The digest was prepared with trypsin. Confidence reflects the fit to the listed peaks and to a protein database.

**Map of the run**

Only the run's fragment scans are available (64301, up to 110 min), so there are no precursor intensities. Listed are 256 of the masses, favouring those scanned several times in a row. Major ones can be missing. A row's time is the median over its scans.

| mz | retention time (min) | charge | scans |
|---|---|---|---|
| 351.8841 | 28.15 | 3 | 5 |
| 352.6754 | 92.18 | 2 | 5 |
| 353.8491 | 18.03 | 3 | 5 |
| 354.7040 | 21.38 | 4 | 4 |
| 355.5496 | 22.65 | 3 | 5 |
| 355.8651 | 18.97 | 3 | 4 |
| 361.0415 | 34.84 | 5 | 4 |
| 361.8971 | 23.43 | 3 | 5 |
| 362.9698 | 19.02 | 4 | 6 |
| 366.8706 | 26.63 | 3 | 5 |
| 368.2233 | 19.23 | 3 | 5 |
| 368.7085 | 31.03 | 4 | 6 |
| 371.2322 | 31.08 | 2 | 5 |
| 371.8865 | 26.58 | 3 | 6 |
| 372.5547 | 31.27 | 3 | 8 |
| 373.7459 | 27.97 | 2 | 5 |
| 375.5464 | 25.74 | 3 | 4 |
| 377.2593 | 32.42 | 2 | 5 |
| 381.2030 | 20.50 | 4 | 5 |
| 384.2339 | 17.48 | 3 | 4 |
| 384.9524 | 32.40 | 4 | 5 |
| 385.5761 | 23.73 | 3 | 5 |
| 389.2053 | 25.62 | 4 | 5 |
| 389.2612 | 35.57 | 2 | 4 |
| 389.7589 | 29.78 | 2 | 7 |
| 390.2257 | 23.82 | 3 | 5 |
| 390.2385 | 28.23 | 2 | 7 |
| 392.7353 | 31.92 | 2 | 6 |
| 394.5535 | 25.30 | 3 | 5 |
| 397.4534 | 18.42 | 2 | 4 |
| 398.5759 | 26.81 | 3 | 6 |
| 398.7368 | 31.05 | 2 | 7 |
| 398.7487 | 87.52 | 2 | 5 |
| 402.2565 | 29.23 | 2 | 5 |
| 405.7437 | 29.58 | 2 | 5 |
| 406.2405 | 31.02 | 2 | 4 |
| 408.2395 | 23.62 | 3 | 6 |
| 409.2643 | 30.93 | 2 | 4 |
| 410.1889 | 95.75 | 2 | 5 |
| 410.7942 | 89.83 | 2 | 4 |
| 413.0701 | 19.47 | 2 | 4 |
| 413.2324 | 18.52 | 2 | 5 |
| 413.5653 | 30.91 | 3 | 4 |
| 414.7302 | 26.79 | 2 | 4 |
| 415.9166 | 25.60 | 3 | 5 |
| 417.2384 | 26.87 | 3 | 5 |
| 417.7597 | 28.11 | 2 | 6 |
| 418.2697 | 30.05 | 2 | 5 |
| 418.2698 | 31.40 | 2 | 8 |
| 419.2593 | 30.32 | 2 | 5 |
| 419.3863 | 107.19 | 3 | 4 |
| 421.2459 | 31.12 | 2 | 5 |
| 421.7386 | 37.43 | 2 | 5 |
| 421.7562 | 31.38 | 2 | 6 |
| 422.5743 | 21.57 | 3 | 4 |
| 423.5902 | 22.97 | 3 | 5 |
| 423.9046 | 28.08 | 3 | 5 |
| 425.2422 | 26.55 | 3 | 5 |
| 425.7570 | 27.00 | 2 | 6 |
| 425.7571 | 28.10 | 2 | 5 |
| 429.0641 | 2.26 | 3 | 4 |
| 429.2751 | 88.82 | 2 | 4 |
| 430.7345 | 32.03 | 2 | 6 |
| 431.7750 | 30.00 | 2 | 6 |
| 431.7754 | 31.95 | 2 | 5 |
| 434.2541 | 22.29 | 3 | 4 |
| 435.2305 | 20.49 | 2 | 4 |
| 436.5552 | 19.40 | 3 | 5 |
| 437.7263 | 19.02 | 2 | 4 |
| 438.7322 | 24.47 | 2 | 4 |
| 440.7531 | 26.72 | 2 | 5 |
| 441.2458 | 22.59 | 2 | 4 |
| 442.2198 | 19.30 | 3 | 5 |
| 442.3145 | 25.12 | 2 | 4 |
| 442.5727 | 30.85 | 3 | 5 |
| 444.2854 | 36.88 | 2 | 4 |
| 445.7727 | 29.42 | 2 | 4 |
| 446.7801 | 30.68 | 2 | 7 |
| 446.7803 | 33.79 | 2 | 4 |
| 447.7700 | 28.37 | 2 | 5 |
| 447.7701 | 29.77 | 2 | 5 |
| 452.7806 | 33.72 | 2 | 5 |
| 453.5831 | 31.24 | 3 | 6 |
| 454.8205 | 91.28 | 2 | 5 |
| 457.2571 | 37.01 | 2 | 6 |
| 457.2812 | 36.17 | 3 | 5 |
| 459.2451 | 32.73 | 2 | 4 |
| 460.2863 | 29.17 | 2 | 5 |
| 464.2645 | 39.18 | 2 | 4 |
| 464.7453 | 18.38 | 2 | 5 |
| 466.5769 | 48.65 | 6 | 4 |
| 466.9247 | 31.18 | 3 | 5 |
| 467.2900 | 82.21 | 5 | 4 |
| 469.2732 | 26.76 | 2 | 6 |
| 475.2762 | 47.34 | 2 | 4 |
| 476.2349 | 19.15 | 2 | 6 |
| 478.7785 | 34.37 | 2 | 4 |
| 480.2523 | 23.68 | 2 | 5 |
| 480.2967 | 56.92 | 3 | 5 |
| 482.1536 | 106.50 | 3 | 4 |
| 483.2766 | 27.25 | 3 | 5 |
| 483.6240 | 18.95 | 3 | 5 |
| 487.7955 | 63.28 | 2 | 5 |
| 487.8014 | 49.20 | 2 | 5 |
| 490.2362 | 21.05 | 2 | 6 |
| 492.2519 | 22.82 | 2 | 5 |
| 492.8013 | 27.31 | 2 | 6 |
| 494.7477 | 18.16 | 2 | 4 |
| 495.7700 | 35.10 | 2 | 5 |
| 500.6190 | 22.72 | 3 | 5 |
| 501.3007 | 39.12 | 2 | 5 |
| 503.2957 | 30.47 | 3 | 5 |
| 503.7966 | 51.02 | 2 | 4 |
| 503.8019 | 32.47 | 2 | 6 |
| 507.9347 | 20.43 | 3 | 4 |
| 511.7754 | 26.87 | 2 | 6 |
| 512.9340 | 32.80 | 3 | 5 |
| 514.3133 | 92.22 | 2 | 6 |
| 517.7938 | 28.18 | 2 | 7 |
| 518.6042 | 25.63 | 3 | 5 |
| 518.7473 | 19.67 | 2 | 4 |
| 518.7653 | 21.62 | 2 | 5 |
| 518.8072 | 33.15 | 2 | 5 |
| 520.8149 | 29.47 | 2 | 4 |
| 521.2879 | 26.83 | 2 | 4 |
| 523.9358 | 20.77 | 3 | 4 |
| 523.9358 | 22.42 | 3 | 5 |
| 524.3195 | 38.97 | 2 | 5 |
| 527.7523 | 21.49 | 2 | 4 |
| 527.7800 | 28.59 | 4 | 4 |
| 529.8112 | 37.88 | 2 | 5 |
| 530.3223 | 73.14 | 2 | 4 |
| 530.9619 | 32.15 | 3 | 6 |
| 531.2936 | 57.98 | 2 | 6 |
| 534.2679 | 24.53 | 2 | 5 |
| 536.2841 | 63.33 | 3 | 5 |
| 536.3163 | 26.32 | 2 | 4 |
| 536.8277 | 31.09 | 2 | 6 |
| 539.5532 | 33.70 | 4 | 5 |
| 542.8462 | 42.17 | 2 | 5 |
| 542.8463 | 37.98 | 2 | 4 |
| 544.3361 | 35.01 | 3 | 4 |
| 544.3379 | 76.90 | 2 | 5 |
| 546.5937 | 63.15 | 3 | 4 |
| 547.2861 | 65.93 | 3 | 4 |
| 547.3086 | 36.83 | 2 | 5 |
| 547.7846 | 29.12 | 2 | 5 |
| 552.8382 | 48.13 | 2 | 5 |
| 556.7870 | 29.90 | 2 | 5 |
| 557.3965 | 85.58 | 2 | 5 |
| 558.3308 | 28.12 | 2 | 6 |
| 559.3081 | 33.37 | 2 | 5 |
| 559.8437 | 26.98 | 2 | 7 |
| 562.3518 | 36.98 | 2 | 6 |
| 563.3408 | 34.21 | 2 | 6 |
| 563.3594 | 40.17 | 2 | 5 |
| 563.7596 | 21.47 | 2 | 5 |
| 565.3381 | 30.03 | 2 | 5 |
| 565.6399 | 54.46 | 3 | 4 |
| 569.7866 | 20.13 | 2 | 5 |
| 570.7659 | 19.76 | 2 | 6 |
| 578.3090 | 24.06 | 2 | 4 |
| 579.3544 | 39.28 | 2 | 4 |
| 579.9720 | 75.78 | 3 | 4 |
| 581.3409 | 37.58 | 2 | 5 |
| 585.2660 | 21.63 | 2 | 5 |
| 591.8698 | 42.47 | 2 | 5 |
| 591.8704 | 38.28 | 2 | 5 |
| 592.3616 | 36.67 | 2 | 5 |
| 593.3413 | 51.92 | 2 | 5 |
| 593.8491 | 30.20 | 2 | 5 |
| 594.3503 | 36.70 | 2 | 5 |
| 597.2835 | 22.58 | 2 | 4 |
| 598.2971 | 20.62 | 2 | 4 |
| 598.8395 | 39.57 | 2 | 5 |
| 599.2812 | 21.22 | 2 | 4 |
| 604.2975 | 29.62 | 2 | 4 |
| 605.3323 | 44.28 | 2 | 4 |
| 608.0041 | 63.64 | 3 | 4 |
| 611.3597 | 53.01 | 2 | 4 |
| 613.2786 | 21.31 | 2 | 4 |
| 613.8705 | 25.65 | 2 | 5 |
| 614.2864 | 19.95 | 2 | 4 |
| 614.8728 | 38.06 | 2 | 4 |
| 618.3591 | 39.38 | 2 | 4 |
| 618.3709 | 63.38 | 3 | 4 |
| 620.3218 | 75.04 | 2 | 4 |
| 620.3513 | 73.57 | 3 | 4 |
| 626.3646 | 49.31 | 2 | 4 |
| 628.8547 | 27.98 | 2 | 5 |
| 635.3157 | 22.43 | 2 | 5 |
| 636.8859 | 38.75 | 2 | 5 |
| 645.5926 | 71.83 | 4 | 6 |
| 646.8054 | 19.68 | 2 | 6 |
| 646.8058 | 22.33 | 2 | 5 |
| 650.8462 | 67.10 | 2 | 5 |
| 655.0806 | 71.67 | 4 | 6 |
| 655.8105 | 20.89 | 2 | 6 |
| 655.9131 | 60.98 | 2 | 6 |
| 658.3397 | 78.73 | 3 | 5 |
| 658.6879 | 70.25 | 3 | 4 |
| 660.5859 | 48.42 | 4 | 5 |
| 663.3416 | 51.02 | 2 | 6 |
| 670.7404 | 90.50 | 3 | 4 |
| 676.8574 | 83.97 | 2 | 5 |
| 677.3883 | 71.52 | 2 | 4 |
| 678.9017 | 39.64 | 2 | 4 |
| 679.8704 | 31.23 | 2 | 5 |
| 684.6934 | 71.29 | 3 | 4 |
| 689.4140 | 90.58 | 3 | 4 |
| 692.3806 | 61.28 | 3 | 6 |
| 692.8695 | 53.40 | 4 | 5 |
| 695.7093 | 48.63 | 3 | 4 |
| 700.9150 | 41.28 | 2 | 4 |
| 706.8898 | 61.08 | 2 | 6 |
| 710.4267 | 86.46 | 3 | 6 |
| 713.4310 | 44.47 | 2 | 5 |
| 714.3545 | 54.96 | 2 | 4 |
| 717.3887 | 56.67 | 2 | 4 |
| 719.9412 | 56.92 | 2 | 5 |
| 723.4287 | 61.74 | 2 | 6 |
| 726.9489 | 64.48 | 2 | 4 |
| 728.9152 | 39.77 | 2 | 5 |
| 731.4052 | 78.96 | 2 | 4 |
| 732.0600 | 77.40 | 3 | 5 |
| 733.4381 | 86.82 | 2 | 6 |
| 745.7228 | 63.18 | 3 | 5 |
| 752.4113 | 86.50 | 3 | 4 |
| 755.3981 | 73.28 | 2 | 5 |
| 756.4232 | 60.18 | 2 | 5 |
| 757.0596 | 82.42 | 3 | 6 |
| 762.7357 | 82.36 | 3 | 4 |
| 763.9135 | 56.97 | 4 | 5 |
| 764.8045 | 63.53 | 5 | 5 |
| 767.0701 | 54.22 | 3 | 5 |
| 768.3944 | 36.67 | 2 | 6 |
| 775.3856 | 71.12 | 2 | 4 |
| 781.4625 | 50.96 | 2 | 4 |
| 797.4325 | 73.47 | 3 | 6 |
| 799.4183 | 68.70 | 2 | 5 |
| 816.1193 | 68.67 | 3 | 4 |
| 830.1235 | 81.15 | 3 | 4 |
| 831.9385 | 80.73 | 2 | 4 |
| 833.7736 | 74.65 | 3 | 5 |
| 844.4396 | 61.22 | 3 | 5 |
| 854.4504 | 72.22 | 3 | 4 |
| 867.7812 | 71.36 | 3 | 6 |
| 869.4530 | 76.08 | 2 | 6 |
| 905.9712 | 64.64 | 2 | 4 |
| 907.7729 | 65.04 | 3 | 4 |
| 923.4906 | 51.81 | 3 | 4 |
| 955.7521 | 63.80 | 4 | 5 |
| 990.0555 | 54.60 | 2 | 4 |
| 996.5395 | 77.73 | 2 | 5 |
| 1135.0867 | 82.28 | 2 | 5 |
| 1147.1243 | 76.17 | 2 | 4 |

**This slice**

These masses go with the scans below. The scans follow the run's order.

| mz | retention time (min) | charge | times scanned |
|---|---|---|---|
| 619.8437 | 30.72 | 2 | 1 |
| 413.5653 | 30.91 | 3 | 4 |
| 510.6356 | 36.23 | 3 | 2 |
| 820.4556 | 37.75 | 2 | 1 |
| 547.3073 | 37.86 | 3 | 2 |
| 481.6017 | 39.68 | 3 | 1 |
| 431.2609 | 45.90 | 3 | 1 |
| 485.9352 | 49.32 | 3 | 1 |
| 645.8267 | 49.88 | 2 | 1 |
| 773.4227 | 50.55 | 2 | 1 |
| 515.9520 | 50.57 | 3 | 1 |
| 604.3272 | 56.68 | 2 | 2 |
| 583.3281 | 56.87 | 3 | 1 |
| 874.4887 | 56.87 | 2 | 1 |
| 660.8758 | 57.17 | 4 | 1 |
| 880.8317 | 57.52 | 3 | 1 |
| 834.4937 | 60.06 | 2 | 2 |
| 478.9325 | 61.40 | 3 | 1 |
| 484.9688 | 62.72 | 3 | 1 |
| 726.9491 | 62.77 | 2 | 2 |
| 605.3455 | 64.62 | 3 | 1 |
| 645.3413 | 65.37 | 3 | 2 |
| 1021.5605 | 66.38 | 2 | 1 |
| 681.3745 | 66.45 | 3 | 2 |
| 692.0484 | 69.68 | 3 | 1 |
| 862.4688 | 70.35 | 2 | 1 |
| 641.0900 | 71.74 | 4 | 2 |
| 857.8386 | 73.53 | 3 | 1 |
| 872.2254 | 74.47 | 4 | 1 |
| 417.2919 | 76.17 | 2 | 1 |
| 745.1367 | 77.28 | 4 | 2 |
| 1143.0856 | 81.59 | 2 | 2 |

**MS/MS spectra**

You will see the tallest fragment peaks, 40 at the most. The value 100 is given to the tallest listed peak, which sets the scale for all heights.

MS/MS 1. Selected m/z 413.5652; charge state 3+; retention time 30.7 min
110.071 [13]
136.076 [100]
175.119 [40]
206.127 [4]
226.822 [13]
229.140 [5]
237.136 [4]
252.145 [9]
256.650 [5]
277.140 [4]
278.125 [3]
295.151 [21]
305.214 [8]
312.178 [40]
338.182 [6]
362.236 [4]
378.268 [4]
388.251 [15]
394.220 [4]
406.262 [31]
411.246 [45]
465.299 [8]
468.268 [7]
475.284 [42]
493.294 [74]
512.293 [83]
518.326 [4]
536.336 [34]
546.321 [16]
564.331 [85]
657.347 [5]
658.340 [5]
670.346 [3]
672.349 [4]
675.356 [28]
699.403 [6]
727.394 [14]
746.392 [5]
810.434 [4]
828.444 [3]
Rank 1: [TMTpro]-TSAYTVHR
Confidence: 0.99
Ion assignments:
- imm Y, 136.076
- b3, 564.331
- y4, 512.293
- b2, 493.294
- y3, 411.246
- b2-H2O, 475.284
- y2, 312.178
- y1, 175.119
- a3, 536.336
- b1, 406.262
- y5, 675.356
- y2-NH3, 295.151
- b3-H2O, 546.321
- b4, 727.394
- imm H, 110.071
- a2, 465.299
- cleaved tag, 305.214
- a4, 699.403
- y5++, 338.182
- y5-H2O, 657.347
- y6, 746.392
- y4++, 256.650
- VH internal, 237.136
- b5-H2O, 810.434
- a1, 378.268
- y3-NH3, 394.220
- y3++, 206.127
- b5, 828.444

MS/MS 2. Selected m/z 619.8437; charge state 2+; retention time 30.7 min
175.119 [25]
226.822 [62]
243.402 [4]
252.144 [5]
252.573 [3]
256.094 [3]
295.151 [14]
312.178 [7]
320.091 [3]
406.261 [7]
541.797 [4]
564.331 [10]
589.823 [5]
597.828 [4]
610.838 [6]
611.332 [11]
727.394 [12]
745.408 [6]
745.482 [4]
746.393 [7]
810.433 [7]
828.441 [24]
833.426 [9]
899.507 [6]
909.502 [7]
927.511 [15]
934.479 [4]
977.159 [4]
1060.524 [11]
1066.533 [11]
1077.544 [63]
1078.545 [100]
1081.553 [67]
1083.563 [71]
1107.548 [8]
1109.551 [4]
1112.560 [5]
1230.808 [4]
The same neutral mass as scan 1, at another charge and at about the same time. The peaks in common include scan 1's b1, b3, b4, b5, y1, y2 and y6.
Rank 1: [TMTpro]-TSAYTVHR
Confidence: 0.99
Ion assignments:
- y1, 175.119
- b5, 828.441
- b6, 927.511
- y2-NH3, 295.151
- b4, 727.394
- prec-NH3++, 611.332
- b3, 564.331
- y7, 833.426
- b5-H2O, 810.433
- y6, 746.393
- b6-H2O, 909.502
- y2, 312.178
- b1, 406.261
- prec-H2O++, 610.838

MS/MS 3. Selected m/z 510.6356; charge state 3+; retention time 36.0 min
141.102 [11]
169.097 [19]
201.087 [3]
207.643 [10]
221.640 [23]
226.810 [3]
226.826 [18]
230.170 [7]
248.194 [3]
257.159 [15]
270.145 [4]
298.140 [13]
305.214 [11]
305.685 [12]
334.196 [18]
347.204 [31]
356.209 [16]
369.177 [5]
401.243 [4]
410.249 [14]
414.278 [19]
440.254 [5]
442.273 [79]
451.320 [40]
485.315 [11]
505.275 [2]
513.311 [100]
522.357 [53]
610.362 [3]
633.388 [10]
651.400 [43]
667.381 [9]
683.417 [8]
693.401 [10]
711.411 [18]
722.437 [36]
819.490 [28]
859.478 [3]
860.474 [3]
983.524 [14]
Rank 1: [TMTpro]-HAPTPAEAK[TMTpro]
Confidence: 0.99
Ion assignments:
- b2, 513.311
- b1, 442.273
- y2, 522.357
- y3, 651.400
- y1, 451.320
- y4, 722.437
- b4-H2O++, 347.204
- y5, 819.490
- b1++, 221.640
- a1, 414.278
- AP internal, 169.097
- b4, 711.411
- b4++, 356.209
- b2++, 257.159
- y5++, 410.249
- PAE internal, 298.140
- b3++, 305.685
- AP-CO internal, 141.102
- cleaved tag, 305.214
- a2, 485.315
- b4-H2O, 693.401
- y3-H2O, 633.388
- a4, 683.417
- PAEA internal, 369.177
- b6++, 440.254
- APT internal, 270.145
- y5-H2O++, 401.243
- b3, 610.362
- AE internal, 201.087

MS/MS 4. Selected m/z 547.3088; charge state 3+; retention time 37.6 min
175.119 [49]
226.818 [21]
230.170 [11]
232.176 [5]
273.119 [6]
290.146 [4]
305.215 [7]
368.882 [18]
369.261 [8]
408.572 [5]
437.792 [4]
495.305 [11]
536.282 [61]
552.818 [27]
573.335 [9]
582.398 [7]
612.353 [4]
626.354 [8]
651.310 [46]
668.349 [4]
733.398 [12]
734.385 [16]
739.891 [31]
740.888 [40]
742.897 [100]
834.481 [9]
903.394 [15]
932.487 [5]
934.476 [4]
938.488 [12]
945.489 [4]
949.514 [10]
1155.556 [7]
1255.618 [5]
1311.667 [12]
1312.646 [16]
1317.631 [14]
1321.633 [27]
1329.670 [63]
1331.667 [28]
Rank 1: [TMTpro]-K[TMTpro]HDDFVDR
Confidence: 0.99
Ion assignments:
- y4, 536.282
- y1, 175.119
- y5, 651.310
- b4++, 552.818
- y7, 903.394
- b7++, 733.398
- b3++, 495.305
- b5++, 626.354
- b1++, 369.261
- cleaved tag, 305.215
- y2-NH3, 273.119
- b2++, 437.792
- y2, 290.146

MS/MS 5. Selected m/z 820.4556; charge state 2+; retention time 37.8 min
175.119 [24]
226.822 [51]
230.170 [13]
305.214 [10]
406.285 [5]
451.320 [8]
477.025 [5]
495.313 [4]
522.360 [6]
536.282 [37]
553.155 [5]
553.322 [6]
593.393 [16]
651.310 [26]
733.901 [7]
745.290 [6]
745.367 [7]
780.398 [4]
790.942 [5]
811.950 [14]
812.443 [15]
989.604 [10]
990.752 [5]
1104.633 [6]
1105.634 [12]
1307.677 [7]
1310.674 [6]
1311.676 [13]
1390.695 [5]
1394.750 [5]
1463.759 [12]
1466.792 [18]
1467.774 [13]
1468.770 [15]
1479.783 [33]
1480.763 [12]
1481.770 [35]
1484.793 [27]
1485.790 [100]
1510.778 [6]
The same neutral mass as scan 4, in a different charge state and at about the same time. Recurring here: that scan's y1, y4 and y5.
Rank 1: [TMTpro]-K[TMTpro]HDDFVDR
Confidence: 0.85
Ion assignments:
- y4, 536.282
- y5, 651.310
- y1, 175.119
- prec-NH3++, 811.950
- b3, 989.604
- cleaved tag, 305.214
- b4, 1104.633

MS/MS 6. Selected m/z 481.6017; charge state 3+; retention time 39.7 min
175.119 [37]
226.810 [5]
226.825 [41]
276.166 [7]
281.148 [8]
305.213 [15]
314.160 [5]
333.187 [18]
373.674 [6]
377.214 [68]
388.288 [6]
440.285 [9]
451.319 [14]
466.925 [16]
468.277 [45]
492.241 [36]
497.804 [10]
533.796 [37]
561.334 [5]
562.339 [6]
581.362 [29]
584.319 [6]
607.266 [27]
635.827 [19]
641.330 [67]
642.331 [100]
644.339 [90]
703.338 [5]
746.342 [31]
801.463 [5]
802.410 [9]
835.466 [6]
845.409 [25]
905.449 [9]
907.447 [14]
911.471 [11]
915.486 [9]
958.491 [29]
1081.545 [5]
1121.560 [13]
Rank 1: [TMTpro]-YIVRDDTTR
Confidence: 0.99
Ion assignments:
- y3, 377.214
- b1, 468.277
- b6++, 533.796
- y1, 175.119
- y4, 492.241
- y6-NH3, 746.342
- y8-NH3, 958.491
- b2, 581.362
- y5, 607.266
- y7-NH3, 845.409
- cleaved tag, 305.213
- a1, 440.285
- y2, 276.166
- b7++, 584.319
- y6-NH3++, 373.674

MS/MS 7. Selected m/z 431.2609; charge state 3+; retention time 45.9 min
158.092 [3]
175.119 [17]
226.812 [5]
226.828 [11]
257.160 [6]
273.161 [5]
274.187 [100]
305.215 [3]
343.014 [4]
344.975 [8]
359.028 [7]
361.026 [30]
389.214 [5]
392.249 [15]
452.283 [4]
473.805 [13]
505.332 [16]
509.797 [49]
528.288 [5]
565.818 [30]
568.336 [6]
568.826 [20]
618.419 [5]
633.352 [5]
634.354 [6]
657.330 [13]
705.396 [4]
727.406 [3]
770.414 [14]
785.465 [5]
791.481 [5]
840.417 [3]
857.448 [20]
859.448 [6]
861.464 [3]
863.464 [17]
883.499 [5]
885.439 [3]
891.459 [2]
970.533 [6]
Rank 1: [TMTpro]-SILERDVR
Confidence: 0.99
Ion assignments:
- y2, 274.187
- b6++, 509.797
- y1, 175.119
- b2, 505.332
- b1, 392.249
- y6-NH3, 770.414
- y5-NH3, 657.330
- y2-NH3, 257.160
- y4-NH3, 528.288
- b3, 618.419
- y4++, 273.161
- y7-NH3, 883.499
- y3, 389.214
- b5++, 452.283
- y1-NH3, 158.092
- cleaved tag, 305.215

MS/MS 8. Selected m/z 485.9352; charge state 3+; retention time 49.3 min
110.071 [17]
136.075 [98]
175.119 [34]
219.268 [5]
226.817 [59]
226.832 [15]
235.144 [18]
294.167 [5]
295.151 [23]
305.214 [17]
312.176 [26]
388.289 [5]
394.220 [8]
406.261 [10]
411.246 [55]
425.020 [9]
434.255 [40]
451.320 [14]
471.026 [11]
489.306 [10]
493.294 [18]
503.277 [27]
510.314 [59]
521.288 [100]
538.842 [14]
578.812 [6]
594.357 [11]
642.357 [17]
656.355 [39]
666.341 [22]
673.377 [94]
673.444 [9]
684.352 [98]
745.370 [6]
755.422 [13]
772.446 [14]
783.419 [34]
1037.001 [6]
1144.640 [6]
Rank 1: [TMTpro]-ESYVYVVHR
Confidence: 0.99
Ion assignments:
- b2, 521.288
- b3, 684.352
- imm Y, 136.075
- y5, 673.377
- y4, 510.314
- y3, 411.246
- b1, 434.255
- a3, 656.355
- y1, 175.119
- b4, 783.419
- b2-H2O, 503.277
- y2, 312.176
- y2-NH3, 295.151
- b3-H2O, 666.341
- a2, 493.294
- cleaved tag, 305.214
- imm H, 110.071
- y6, 772.446
- y6-NH3, 755.422
- a1, 406.261
- y3-NH3, 394.220
- y2-H2O, 294.167

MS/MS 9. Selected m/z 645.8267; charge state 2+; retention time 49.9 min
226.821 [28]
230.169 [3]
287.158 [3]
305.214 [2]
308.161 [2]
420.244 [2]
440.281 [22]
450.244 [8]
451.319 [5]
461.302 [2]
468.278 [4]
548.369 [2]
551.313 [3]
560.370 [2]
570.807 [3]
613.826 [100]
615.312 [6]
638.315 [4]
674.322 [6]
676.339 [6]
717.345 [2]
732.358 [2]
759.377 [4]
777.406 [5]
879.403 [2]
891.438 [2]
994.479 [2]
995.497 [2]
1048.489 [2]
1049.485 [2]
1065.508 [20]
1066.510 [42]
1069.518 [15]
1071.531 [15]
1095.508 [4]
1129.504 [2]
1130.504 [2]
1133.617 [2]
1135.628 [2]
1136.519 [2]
Rank 1: [TMTpro]-YM[Oxidation]PEFAGR
Confidence: 0.90
Ion assignments:
- prec-CH4SO++, 613.826
- a1, 440.281
- y4, 450.244
- b2, 615.312
- y6, 676.339
- b4-CH4SO, 777.406
- b1, 468.278
- y7-CH4SO, 759.377
- b2-CH4SO, 551.313
- cleaved tag, 305.214

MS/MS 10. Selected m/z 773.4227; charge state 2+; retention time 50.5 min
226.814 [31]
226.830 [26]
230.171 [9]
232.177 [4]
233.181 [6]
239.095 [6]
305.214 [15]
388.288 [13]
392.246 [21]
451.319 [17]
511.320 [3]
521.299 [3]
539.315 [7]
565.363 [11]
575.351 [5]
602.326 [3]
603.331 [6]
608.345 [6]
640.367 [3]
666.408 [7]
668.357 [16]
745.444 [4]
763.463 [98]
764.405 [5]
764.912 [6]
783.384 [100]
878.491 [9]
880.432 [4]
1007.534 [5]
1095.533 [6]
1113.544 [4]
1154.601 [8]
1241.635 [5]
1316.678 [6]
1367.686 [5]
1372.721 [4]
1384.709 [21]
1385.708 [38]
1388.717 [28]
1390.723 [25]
Rank 1: [TMTpro]-SFEDPTNK[TMTpro]
Confidence: 0.99
Ion assignments:
- b4, 783.384
- y4, 763.463
- b1, 392.246
- y1, 451.319
- b3, 668.357
- cleaved tag, 305.214
- y2, 565.363
- y5, 878.491
- y7, 1154.601
- y3, 666.408
- b2, 539.315
- prec-NH3++, 764.912
- b7, 1095.533
- y6, 1007.534
- b5, 880.432
- a3, 640.367
- a2, 511.320
- b2-H2O, 521.299

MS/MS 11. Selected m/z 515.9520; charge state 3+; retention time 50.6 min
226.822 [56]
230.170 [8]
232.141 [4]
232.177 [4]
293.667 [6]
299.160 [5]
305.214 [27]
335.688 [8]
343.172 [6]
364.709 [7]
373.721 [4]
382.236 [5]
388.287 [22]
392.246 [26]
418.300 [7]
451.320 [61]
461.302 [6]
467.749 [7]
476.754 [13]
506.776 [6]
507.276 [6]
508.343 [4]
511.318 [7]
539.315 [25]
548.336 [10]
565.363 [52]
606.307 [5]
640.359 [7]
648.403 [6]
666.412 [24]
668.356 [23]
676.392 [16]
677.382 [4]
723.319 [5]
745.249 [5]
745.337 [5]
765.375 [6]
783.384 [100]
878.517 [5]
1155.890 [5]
The same neutral mass as scan 10, at another charge and at about the same time. The peaks in common include that scan's b1, b2, b3, b4, y1, y2 and y3.
Rank 1: [TMTpro]-SFEDPTNK[TMTpro]
Confidence: 0.99
Ion assignments:
- b4, 783.384
- y1, 451.320
- y2, 565.363
- cleaved tag, 305.214
- b1, 392.246
- b2, 539.315
- y3, 666.412
- b3, 668.356
- y2-NH3, 548.336
- a2, 511.318
- a3, 640.359
- y3-H2O, 648.403
- b4-H2O, 765.375
- y4++, 382.236
- y4-NH3++, 373.721

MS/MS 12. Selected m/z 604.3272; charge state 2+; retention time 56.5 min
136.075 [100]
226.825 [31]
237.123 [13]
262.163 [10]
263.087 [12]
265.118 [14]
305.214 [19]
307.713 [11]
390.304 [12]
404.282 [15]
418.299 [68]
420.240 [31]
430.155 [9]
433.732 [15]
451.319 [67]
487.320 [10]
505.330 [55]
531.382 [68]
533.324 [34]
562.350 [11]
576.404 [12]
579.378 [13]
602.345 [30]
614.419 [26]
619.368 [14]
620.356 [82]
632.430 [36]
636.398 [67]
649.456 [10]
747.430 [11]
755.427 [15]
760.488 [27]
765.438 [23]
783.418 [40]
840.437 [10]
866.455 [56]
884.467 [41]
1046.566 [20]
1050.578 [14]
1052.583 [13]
Rank 1: [TMTpro]-LLTQQGDE
Confidence: 0.70
Ion assignments:
- b1, 418.299
- b2, 531.382
- b3, 632.430
- b4, 760.488
- b3-H2O, 614.419
- cleaved tag, 305.214
- a1, 390.304
- y2, 263.087
- y4-H2O, 430.155
Likely co-fragmented peptide: [TMTpro]-DLSYTYEGQK[TMTpro], charge 3, m/z 604.66; its peaks: y1 451.319, b2 533.324, y2 579.378, b3 620.356, y3 636.398, y4 765.438, b4 783.418, b5 884.467

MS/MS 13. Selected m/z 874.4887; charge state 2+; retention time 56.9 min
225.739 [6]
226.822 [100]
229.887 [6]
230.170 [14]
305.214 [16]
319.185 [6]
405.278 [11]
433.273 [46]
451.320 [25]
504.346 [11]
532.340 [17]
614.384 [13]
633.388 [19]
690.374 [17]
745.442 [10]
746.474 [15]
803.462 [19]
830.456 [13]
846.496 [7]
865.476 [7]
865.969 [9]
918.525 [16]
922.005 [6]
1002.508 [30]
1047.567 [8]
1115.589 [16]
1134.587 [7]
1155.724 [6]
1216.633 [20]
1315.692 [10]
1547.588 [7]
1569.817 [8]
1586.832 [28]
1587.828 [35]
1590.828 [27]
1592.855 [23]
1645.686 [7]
Rank 1: [TMTpro]-QVTIGDESYK[TMTpro]
Confidence: 0.99
Ion assignments:
- b1, 433.273
- y6, 1002.508
- y1, 451.320
- y8, 1216.633
- b3, 633.388
- b2, 532.340
- b6, 918.525
- cleaved tag, 305.214
- y7, 1115.589
- b4, 746.474
- y4, 830.456
- y2, 614.384
- a1, 405.278
- a2, 504.346
- y9, 1315.692
- prec-NH3++, 865.969
- b7, 1047.567
- b8, 1134.587
- prec-H2O++, 865.476

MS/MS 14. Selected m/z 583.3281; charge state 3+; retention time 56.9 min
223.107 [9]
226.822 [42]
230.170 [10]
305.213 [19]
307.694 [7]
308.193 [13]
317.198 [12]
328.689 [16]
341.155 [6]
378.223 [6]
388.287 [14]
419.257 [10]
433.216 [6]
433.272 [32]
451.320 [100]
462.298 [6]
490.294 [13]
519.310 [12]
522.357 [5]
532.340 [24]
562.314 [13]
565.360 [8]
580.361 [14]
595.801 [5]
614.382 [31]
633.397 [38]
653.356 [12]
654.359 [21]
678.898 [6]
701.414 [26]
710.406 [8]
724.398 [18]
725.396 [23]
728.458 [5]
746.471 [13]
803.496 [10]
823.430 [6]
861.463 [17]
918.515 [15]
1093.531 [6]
Same neutral mass as scan 13, at another charge and at about the same time. Shared peaks include that scan's b1, b2, b4, b6, y1 and y2.
Rank 1: [TMTpro]-QVTIGDESYK[TMTpro]
Confidence: 0.99
Ion assignments:
- y1, 451.320
- b1, 433.272
- y2, 614.382
- y3, 701.414
- b2, 532.340
- cleaved tag, 305.213
- b6, 918.515
- b4, 746.471
- b5, 803.496
- y2++, 307.694
- b4-H2O, 728.458

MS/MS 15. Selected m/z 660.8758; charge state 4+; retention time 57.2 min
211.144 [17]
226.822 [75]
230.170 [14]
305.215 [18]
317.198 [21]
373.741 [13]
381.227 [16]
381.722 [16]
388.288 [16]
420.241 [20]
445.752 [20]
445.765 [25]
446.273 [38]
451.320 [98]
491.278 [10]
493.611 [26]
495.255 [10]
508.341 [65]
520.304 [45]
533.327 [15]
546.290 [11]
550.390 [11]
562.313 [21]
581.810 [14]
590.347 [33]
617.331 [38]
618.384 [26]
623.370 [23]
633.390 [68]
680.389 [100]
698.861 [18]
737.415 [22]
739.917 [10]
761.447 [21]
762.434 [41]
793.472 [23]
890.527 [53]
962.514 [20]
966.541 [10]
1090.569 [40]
Rank 1: [TMTpro]-N[Deamidated]AVFHDGK[TMTpro]PVTAEDVK[TMTpro]
Confidence: 0.99
Ion assignments:
- y1, 451.320
- b3, 590.347
- b8+++, 493.611
- b4, 737.415
- b1, 420.241
- cleaved tag, 305.215
- y2, 550.390
- b2, 491.278
- b8++, 739.917
- y6, 966.541
- b6++, 495.255

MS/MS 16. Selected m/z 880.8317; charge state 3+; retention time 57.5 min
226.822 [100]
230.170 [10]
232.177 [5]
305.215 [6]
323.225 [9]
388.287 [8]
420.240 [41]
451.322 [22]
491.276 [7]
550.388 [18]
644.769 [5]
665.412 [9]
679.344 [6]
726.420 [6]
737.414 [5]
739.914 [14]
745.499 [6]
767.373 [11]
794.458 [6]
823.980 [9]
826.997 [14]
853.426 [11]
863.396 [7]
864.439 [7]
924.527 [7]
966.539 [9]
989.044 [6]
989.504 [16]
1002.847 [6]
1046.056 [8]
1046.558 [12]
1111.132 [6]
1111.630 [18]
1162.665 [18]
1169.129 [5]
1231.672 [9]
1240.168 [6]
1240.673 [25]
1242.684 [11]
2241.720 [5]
The same neutral mass as scan 15, in a different charge state and at about the same time. Recurring here: that scan's b1, b2, b4, b8++, y1, y2 and y6.
Rank 1: [TMTpro]-N[Deamidated]AVFHDGK[TMTpro]PVTAEDVK[TMTpro]
Confidence: 0.99
Ion assignments:
- b1, 420.240
- y1, 451.322
- y8, 1162.665
- y2, 550.388
- b6, 989.504
- b8++, 739.914
- b14++ isotope, 1046.558
- y6, 966.539
- y3, 665.412
- b14++, 1046.056
- b2, 491.276
- cleaved tag, 305.215
- y15++, 1111.132
- y4, 794.458
- b4, 737.414

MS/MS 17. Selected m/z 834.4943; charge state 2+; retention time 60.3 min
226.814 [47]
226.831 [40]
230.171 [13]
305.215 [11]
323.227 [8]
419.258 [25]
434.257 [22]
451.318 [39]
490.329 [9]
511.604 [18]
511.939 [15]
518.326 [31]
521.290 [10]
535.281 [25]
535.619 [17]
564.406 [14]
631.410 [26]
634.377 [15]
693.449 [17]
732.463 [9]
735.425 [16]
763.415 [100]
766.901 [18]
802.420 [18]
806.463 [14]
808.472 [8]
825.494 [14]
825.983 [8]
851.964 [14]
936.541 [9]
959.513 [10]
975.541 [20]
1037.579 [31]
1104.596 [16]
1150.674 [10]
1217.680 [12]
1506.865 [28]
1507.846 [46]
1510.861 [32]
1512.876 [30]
Rank 1: [TMTpro]-NVITQDELK[TMTpro]
Confidence: 0.99
Ion assignments:
- y1, 451.318
- b2, 518.326
- y6, 1037.579
- b3, 631.410
- b1, 419.258
- b6, 975.541
- y3, 693.449
- b7, 1104.596
- y2, 564.406
- prec-H2O++, 825.494
- b8, 1217.680
- cleaved tag, 305.215
- y7, 1150.674
- a2, 490.329
- b4, 732.463
- y5, 936.541
- prec-NH3++, 825.983
- y4, 808.472

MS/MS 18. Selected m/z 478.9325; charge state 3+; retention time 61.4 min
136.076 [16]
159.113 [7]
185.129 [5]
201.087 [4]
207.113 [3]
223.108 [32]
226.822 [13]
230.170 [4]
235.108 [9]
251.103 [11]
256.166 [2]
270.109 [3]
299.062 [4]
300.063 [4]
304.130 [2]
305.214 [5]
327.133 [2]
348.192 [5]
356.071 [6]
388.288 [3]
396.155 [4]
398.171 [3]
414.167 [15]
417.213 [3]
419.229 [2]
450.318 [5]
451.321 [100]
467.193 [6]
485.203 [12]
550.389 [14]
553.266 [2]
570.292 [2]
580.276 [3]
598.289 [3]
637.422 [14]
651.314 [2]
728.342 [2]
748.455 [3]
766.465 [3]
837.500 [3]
Rank 1: SYYALAESVK[TMTpro]
Confidence: 0.99
Ion assignments:
- y1, 451.321
- a2, 223.108
- imm Y, 136.076
- b3, 414.167
- y2, 550.389
- y3, 637.422
- b4, 485.203
- b2, 251.103
- YA internal, 235.108
- b4-H2O, 467.193
- YAL internal, 348.192
- AL internal, 185.129
- cleaved tag, 305.214
- AE internal, 201.087
- b3-H2O, 396.155
- y4-H2O, 748.455
- b5-H2O, 580.276
- y4, 766.465
- y5, 837.500
- YA-CO internal, 207.113
- b5, 598.289
- YYA internal, 398.171
- b6-H2O, 651.314
- YY internal, 327.133
- a5, 570.292
- ALA internal, 256.166
- YALA internal, 419.229

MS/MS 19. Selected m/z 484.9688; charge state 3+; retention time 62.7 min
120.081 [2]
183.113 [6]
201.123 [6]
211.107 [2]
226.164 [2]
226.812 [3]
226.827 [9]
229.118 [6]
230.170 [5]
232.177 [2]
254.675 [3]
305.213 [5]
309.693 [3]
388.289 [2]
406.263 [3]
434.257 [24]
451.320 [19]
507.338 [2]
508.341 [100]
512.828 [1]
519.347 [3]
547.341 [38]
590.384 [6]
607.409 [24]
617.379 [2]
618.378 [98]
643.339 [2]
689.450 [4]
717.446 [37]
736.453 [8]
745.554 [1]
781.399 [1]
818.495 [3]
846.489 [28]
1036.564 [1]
Rank 1: [TMTpro]-ELAVEVGK[TMTpro]
Confidence: 0.99
Ion assignments:
- y2, 508.341
- b3, 618.378
- b2, 547.341
- b4, 717.446
- b5, 846.489
- b1, 434.257
- y3, 607.409
- y1, 451.320
- y4, 736.453
- a3, 590.384
- VE-CO internal, 201.123
- VE internal, 229.118
- cleaved tag, 305.213
- a4, 689.450
- y5-NH3, 818.495
- y2++, 254.675
- a2, 519.347
- a1, 406.263
- y1++, 226.164
- VE-H2O internal, 211.107

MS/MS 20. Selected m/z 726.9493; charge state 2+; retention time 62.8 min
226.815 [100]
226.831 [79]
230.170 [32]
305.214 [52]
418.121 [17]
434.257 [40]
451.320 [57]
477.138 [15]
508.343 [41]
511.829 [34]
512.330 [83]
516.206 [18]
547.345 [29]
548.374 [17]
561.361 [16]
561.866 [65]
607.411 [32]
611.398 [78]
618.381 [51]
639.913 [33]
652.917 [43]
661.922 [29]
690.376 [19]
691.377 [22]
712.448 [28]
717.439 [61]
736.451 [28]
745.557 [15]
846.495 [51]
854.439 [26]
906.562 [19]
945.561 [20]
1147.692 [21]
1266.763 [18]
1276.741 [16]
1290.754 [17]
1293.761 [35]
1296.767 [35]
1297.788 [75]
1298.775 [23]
Same neutral mass as scan 19, at another charge and at about the same time. Recurring here: that scan's b2, b3, b4, b5, y1, y2, y3 and y4.
Rank 1: [TMTpro]-ELAVEVGK[TMTpro]
Confidence: 0.99
Ion assignments:
- b4, 717.439
- y1, 451.320
- cleaved tag, 305.214
- b5, 846.495
- b3, 618.381
- y2, 508.343
- b1, 434.257
- y3, 607.411
- b2, 547.345
- y4, 736.451
- b6, 945.561
- y6, 906.562

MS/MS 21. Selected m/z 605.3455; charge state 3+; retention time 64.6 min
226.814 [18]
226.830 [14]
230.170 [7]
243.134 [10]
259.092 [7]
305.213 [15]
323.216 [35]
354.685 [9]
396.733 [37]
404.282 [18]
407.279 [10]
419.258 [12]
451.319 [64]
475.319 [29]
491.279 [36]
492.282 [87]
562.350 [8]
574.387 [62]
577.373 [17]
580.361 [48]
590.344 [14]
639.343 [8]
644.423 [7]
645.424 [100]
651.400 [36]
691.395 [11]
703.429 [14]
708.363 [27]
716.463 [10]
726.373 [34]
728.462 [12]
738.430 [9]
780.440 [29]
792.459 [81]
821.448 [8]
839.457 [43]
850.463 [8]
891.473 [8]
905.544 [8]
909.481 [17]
Rank 1: [TMTpro]-VAVAM[Oxidation]IEEAEK[TMTpro]
Confidence: 0.99
Ion assignments:
- b4, 645.424
- b5, 792.459
- y1, 451.319
- b3, 574.387
- y2, 580.361
- y3, 651.400
- y4, 780.440
- b2, 475.319
- b1, 404.282
- y5, 909.481
- cleaved tag, 305.213
- b5-CH4SO, 728.462
- IE internal, 243.134
- y2-H2O, 562.350
- y5-H2O, 891.473
- b6, 905.544
- EE internal, 259.092

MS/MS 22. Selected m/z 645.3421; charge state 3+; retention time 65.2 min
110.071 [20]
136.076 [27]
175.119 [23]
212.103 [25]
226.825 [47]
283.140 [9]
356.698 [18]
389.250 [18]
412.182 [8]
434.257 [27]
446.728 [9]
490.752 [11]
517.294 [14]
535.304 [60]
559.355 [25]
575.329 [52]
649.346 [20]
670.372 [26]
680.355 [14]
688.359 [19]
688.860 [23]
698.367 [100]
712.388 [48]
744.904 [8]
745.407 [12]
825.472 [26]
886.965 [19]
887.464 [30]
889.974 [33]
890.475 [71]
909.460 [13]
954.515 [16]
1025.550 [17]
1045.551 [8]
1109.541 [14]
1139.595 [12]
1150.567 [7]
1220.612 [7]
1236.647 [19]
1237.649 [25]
Rank 1: [TMTpro]-ETYPNAEIHWITR
Confidence: 0.99
Ion assignments:
- b3, 698.367
- b2, 535.304
- y4, 575.329
- y5, 712.388
- imm Y, 136.076
- b1, 434.257
- a3, 670.372
- y6, 825.472
- PN internal, 212.103
- y10 isotope, 1237.649
- y1, 175.119
- imm H, 110.071
- y10, 1236.647
- y3, 389.250
- y5++, 356.698
- y8, 1025.550
- y7, 954.515
- b2-H2O, 517.294
- b7, 1109.541
- b5, 909.460
- y9, 1139.595
- PNA internal, 283.140
- PNAE internal, 412.182

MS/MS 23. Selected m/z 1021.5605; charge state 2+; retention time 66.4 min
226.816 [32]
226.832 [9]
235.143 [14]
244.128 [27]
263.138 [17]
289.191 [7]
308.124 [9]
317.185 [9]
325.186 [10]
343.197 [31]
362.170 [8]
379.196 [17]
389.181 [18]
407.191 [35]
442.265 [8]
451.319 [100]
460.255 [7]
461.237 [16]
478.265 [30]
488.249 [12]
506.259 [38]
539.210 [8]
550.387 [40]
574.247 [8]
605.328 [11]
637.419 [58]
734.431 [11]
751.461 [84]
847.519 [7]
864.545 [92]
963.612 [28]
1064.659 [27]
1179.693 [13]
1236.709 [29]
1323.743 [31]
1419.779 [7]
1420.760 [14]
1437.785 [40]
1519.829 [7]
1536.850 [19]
Rank 1: VYSGVVNSGDTVLNSVK[TMTpro]
Confidence: 0.99
Ion assignments:
- y1, 451.319
- y5, 864.545
- y4, 751.461
- y3, 637.419
- y2, 550.387
- y11, 1437.785
- b5, 506.259
- b4, 407.191
- SGVV internal, 343.197
- y10, 1323.743
- a5, 478.265
- y9, 1236.709
- y6, 963.612
- y7, 1064.659
- SGV internal, 244.128
- y12, 1536.850
- b4-H2O, 389.181
- a4, 379.196
- b2, 263.138
- a2, 235.143
- y11-NH3, 1420.760
- y8, 1179.693
- b5-H2O, 488.249
- y4-NH3, 734.431
- b6, 605.328
- YSG internal, 308.124
- y12-NH3, 1519.829
- y5-NH3, 847.519
- y11-H2O, 1419.779

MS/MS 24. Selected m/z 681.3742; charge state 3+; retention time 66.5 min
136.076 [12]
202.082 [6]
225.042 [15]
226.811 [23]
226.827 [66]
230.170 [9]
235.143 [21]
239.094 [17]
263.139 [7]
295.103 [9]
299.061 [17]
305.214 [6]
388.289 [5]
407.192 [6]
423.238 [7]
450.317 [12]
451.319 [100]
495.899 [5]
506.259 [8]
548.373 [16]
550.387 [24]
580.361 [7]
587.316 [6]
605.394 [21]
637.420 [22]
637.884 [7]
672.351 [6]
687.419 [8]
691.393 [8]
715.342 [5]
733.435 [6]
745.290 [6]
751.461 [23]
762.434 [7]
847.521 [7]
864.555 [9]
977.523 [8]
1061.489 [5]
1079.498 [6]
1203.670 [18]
Same neutral mass as scan 23, at another charge and at about the same time. Recurring here: scan 23's b2, b4, b5, y1, y2, y3 and y4.
Rank 1: VYSGVVNSGDTVLNSVK[TMTpro]
Confidence: 0.99
Ion assignments:
- y1, 451.319
- y2, 550.387
- y4, 751.461
- y3, 637.420
- a2, 235.143
- imm Y, 136.076
- b5, 506.259
- y5-NH3, 847.521
- b2, 263.139
- b4, 407.192
- b6-H2O, 587.316
- cleaved tag, 305.214
- b11, 1079.498
- NS internal, 202.082
- b11-H2O, 1061.489

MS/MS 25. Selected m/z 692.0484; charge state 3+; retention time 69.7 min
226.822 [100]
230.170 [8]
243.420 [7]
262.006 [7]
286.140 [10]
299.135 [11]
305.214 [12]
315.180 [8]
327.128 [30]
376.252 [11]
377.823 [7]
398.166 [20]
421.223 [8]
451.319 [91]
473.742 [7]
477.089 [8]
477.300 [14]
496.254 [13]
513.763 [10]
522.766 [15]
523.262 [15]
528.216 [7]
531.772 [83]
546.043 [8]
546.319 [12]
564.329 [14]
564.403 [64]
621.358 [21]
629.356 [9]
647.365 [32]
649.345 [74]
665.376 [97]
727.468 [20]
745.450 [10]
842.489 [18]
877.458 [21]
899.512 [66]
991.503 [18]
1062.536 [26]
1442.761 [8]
Rank 1: [TMTpro]-ATSTPDNAIGDYLK[TMTpro]
Confidence: 0.99
Ion assignments:
- b4, 665.376
- y1, 451.319
- y5, 899.512
- y2, 564.403
- b4-H2O, 647.365
- PDN internal, 327.128
- b8, 1062.536
- b6, 877.458
- y3, 727.468
- PDNA internal, 398.166
- b7, 991.503
- y4, 842.489
- b3, 564.329
- b2, 477.300
- cleaved tag, 305.214
- b3-H2O, 546.319
- b1, 376.252
- STP internal, 286.140

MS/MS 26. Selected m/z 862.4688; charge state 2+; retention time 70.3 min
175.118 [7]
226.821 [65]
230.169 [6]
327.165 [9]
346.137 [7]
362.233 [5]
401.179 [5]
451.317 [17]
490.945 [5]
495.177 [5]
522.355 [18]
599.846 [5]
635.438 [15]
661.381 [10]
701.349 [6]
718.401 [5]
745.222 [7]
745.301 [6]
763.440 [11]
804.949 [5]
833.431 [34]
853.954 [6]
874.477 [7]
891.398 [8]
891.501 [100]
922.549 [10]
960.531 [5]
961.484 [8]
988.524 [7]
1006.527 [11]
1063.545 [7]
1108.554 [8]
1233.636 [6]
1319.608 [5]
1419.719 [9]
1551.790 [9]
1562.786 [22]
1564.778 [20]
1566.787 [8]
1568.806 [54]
Rank 1: [TMTpro]-GEGLGN[Deamidated]QFLTNIR
Confidence: 0.99
Ion assignments:
- y7, 891.501
- b6, 833.431
- y6, 763.440
- y8, 1006.527
- b4, 661.381
- b7, 961.484
- b8, 1108.554
- y8-H2O, 988.524
- y7-NH3, 874.477
- y9, 1063.545
- y1, 175.118
- prec-NH3++, 853.954
- b5, 718.401
- b1, 362.233

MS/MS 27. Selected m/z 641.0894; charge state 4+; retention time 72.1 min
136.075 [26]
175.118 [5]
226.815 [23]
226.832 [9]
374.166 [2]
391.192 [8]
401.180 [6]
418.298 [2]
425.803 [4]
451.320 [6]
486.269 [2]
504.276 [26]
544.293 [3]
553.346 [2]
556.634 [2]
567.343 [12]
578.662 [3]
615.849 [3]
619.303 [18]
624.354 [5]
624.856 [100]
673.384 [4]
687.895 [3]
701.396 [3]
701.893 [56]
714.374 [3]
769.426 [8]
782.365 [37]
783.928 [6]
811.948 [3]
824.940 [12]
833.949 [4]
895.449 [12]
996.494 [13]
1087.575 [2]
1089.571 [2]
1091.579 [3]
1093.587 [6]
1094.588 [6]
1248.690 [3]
Rank 1: no peptide assigned

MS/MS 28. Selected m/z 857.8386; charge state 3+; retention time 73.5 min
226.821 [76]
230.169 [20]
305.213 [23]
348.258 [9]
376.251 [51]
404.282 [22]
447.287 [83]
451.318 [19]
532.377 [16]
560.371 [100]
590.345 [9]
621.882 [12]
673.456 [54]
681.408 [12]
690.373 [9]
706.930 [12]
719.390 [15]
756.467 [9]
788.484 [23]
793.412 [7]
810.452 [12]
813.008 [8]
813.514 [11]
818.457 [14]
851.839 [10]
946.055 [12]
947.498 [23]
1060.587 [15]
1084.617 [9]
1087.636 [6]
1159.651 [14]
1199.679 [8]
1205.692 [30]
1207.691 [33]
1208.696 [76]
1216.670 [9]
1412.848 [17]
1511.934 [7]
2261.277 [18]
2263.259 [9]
Rank 1: [TMTpro]-VGEEVEIVGIK[TMTpro]ETQ[Deamidated]K[TMTpro]
Confidence: 0.95
Ion assignments:
- b6, 947.498
- cleaved tag, 305.213
- b1, 404.282
- y1, 451.318
- y7, 1412.848
- b7, 1060.587
- b4, 719.390
- b5, 818.457
- b8, 1159.651
- y7++, 706.930
- y3, 681.408
- y4, 810.452
- b12++, 946.055
- y5++, 621.882
- y9++ isotope, 813.514
- prec-H2O+++, 851.839
- y8++, 756.467
- y14++, 1084.617
- b9, 1216.670
- b3, 590.345
- y9++, 813.008
- y8, 1511.934

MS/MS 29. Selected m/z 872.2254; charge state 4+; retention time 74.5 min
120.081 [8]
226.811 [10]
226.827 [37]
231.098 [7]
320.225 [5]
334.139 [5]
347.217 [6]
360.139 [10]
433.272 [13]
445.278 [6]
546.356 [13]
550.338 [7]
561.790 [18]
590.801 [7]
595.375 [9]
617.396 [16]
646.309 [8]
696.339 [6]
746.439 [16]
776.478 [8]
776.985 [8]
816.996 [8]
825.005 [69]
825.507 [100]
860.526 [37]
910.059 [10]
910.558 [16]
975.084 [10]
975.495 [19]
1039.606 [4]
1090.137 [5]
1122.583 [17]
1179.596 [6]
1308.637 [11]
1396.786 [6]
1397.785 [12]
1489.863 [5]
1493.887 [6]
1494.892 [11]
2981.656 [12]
Rank 1: [TMTpro]-QLAEDNFGETEEVAPPTLRPVPPVSGK[TMTpro]
Confidence: 0.99
Ion assignments:
- y13++ isotope, 825.507
- y13++, 825.005
- y14++, 860.526
- b6, 975.495
- b7, 1122.583
- b4, 746.439
- y15++ isotope, 910.558
- b3, 617.396
- b2, 546.356
- b1, 433.272
- b9, 1308.637
- y15++, 910.059
- ETE internal, 360.139
- y3, 595.375
- imm F, 120.081
- y12++ isotope, 776.985
- y12++, 776.478
- y13+++, 550.338
- ET internal, 231.098
- b8, 1179.596
- FGE internal, 334.139

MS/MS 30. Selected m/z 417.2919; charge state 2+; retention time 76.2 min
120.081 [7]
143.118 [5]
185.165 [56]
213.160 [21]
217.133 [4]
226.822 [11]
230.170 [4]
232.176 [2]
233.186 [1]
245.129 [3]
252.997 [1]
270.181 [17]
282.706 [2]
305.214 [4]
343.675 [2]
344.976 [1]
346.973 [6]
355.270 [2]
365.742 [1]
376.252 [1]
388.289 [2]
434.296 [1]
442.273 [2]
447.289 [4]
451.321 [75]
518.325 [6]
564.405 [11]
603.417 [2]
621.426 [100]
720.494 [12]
Rank 1: no confident match

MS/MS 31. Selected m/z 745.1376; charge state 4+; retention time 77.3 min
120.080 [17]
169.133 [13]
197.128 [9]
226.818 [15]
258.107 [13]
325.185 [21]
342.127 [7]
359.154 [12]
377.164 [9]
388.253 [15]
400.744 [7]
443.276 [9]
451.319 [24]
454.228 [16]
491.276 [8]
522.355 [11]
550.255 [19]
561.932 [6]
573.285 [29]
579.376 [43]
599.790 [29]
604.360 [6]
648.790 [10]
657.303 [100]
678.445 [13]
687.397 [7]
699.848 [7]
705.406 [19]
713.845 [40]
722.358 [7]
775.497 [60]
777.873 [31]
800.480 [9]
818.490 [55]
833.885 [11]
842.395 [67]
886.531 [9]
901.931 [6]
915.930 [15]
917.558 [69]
Rank 1: [TMTpro]-GGEHADNNVDIQEFMIQPVGAK[TMTpro]
Confidence: 0.98
Ion assignments:
- b10++, 657.303
- b13++, 842.395
- y5, 775.497
- y3, 579.376
- b11++, 713.845
- b12++, 777.873
- b9++, 599.790
- y1, 451.319
- QPV internal, 325.185
- b8++, 550.255
- imm F, 120.080
- b14++, 915.930
- y5++, 388.253
- QE internal, 258.107
- PV-CO internal, 169.133
- y4, 678.445
- y2, 522.355
- b13-NH3++, 833.885
- b10-NH3++, 648.790
- PV internal, 197.128
- y6-NH3, 886.531

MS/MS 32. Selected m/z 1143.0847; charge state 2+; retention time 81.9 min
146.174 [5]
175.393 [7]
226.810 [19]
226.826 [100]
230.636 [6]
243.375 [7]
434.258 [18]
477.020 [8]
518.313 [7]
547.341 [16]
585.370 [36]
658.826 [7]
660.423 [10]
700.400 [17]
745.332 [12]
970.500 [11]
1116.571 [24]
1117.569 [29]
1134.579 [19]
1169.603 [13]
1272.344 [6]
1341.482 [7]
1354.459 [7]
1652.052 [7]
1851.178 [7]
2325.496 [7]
Rank 1: unidentified

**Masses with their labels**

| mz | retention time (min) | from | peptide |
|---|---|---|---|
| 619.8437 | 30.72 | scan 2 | [TMTpro]-TSAYTVHR |
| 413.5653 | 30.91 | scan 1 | [TMTpro]-TSAYTVHR |
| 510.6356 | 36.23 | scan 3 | [TMTpro]-HAPTPAEAK[TMTpro] |
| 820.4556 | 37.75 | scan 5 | [TMTpro]-K[TMTpro]HDDFVDR |
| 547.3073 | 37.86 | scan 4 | [TMTpro]-K[TMTpro]HDDFVDR |
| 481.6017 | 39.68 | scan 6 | [TMTpro]-YIVRDDTTR |
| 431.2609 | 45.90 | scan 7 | [TMTpro]-SILERDVR |
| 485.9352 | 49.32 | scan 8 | [TMTpro]-ESYVYVVHR |
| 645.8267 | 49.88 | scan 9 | [TMTpro]-YM[Oxidation]PEFAGR |
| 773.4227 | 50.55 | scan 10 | [TMTpro]-SFEDPTNK[TMTpro] |
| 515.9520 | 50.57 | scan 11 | [TMTpro]-SFEDPTNK[TMTpro] |
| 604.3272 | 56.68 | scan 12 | [TMTpro]-LLTQQGDE (uncertain) |
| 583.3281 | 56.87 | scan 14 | [TMTpro]-QVTIGDESYK[TMTpro] |
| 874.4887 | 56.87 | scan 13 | [TMTpro]-QVTIGDESYK[TMTpro] |
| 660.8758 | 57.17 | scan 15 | [TMTpro]-N[Deamidated]AVFHDGK[TMTpro]PVTAEDVK[TMTpro] |
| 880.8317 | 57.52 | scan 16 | [TMTpro]-N[Deamidated]AVFHDGK[TMTpro]PVTAEDVK[TMTpro] |
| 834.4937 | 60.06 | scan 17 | [TMTpro]-NVITQDELK[TMTpro] |
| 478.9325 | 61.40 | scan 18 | SYYALAESVK[TMTpro] |
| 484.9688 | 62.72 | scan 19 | [TMTpro]-ELAVEVGK[TMTpro] |
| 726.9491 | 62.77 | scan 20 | [TMTpro]-ELAVEVGK[TMTpro] |
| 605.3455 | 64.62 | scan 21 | [TMTpro]-VAVAM[Oxidation]IEEAEK[TMTpro] |
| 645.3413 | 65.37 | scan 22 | [TMTpro]-ETYPNAEIHWITR |
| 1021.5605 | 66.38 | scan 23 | VYSGVVNSGDTVLNSVK[TMTpro] |
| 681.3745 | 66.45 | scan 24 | VYSGVVNSGDTVLNSVK[TMTpro] |
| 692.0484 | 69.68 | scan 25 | [TMTpro]-ATSTPDNAIGDYLK[TMTpro] |
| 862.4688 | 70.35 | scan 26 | [TMTpro]-GEGLGN[Deamidated]QFLTNIR |
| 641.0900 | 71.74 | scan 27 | unknown |
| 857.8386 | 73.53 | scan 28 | [TMTpro]-VGEEVEIVGIK[TMTpro]ETQ[Deamidated]K[TMTpro] |
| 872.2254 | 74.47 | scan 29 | [TMTpro]-QLAEDNFGETEEVAPPTLRPVPPVSGK[TMTpro] |
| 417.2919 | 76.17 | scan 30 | unknown |
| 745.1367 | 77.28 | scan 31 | [TMTpro]-GGEHADNNVDIQEFMIQPVGAK[TMTpro] |
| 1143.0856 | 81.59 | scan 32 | unknown |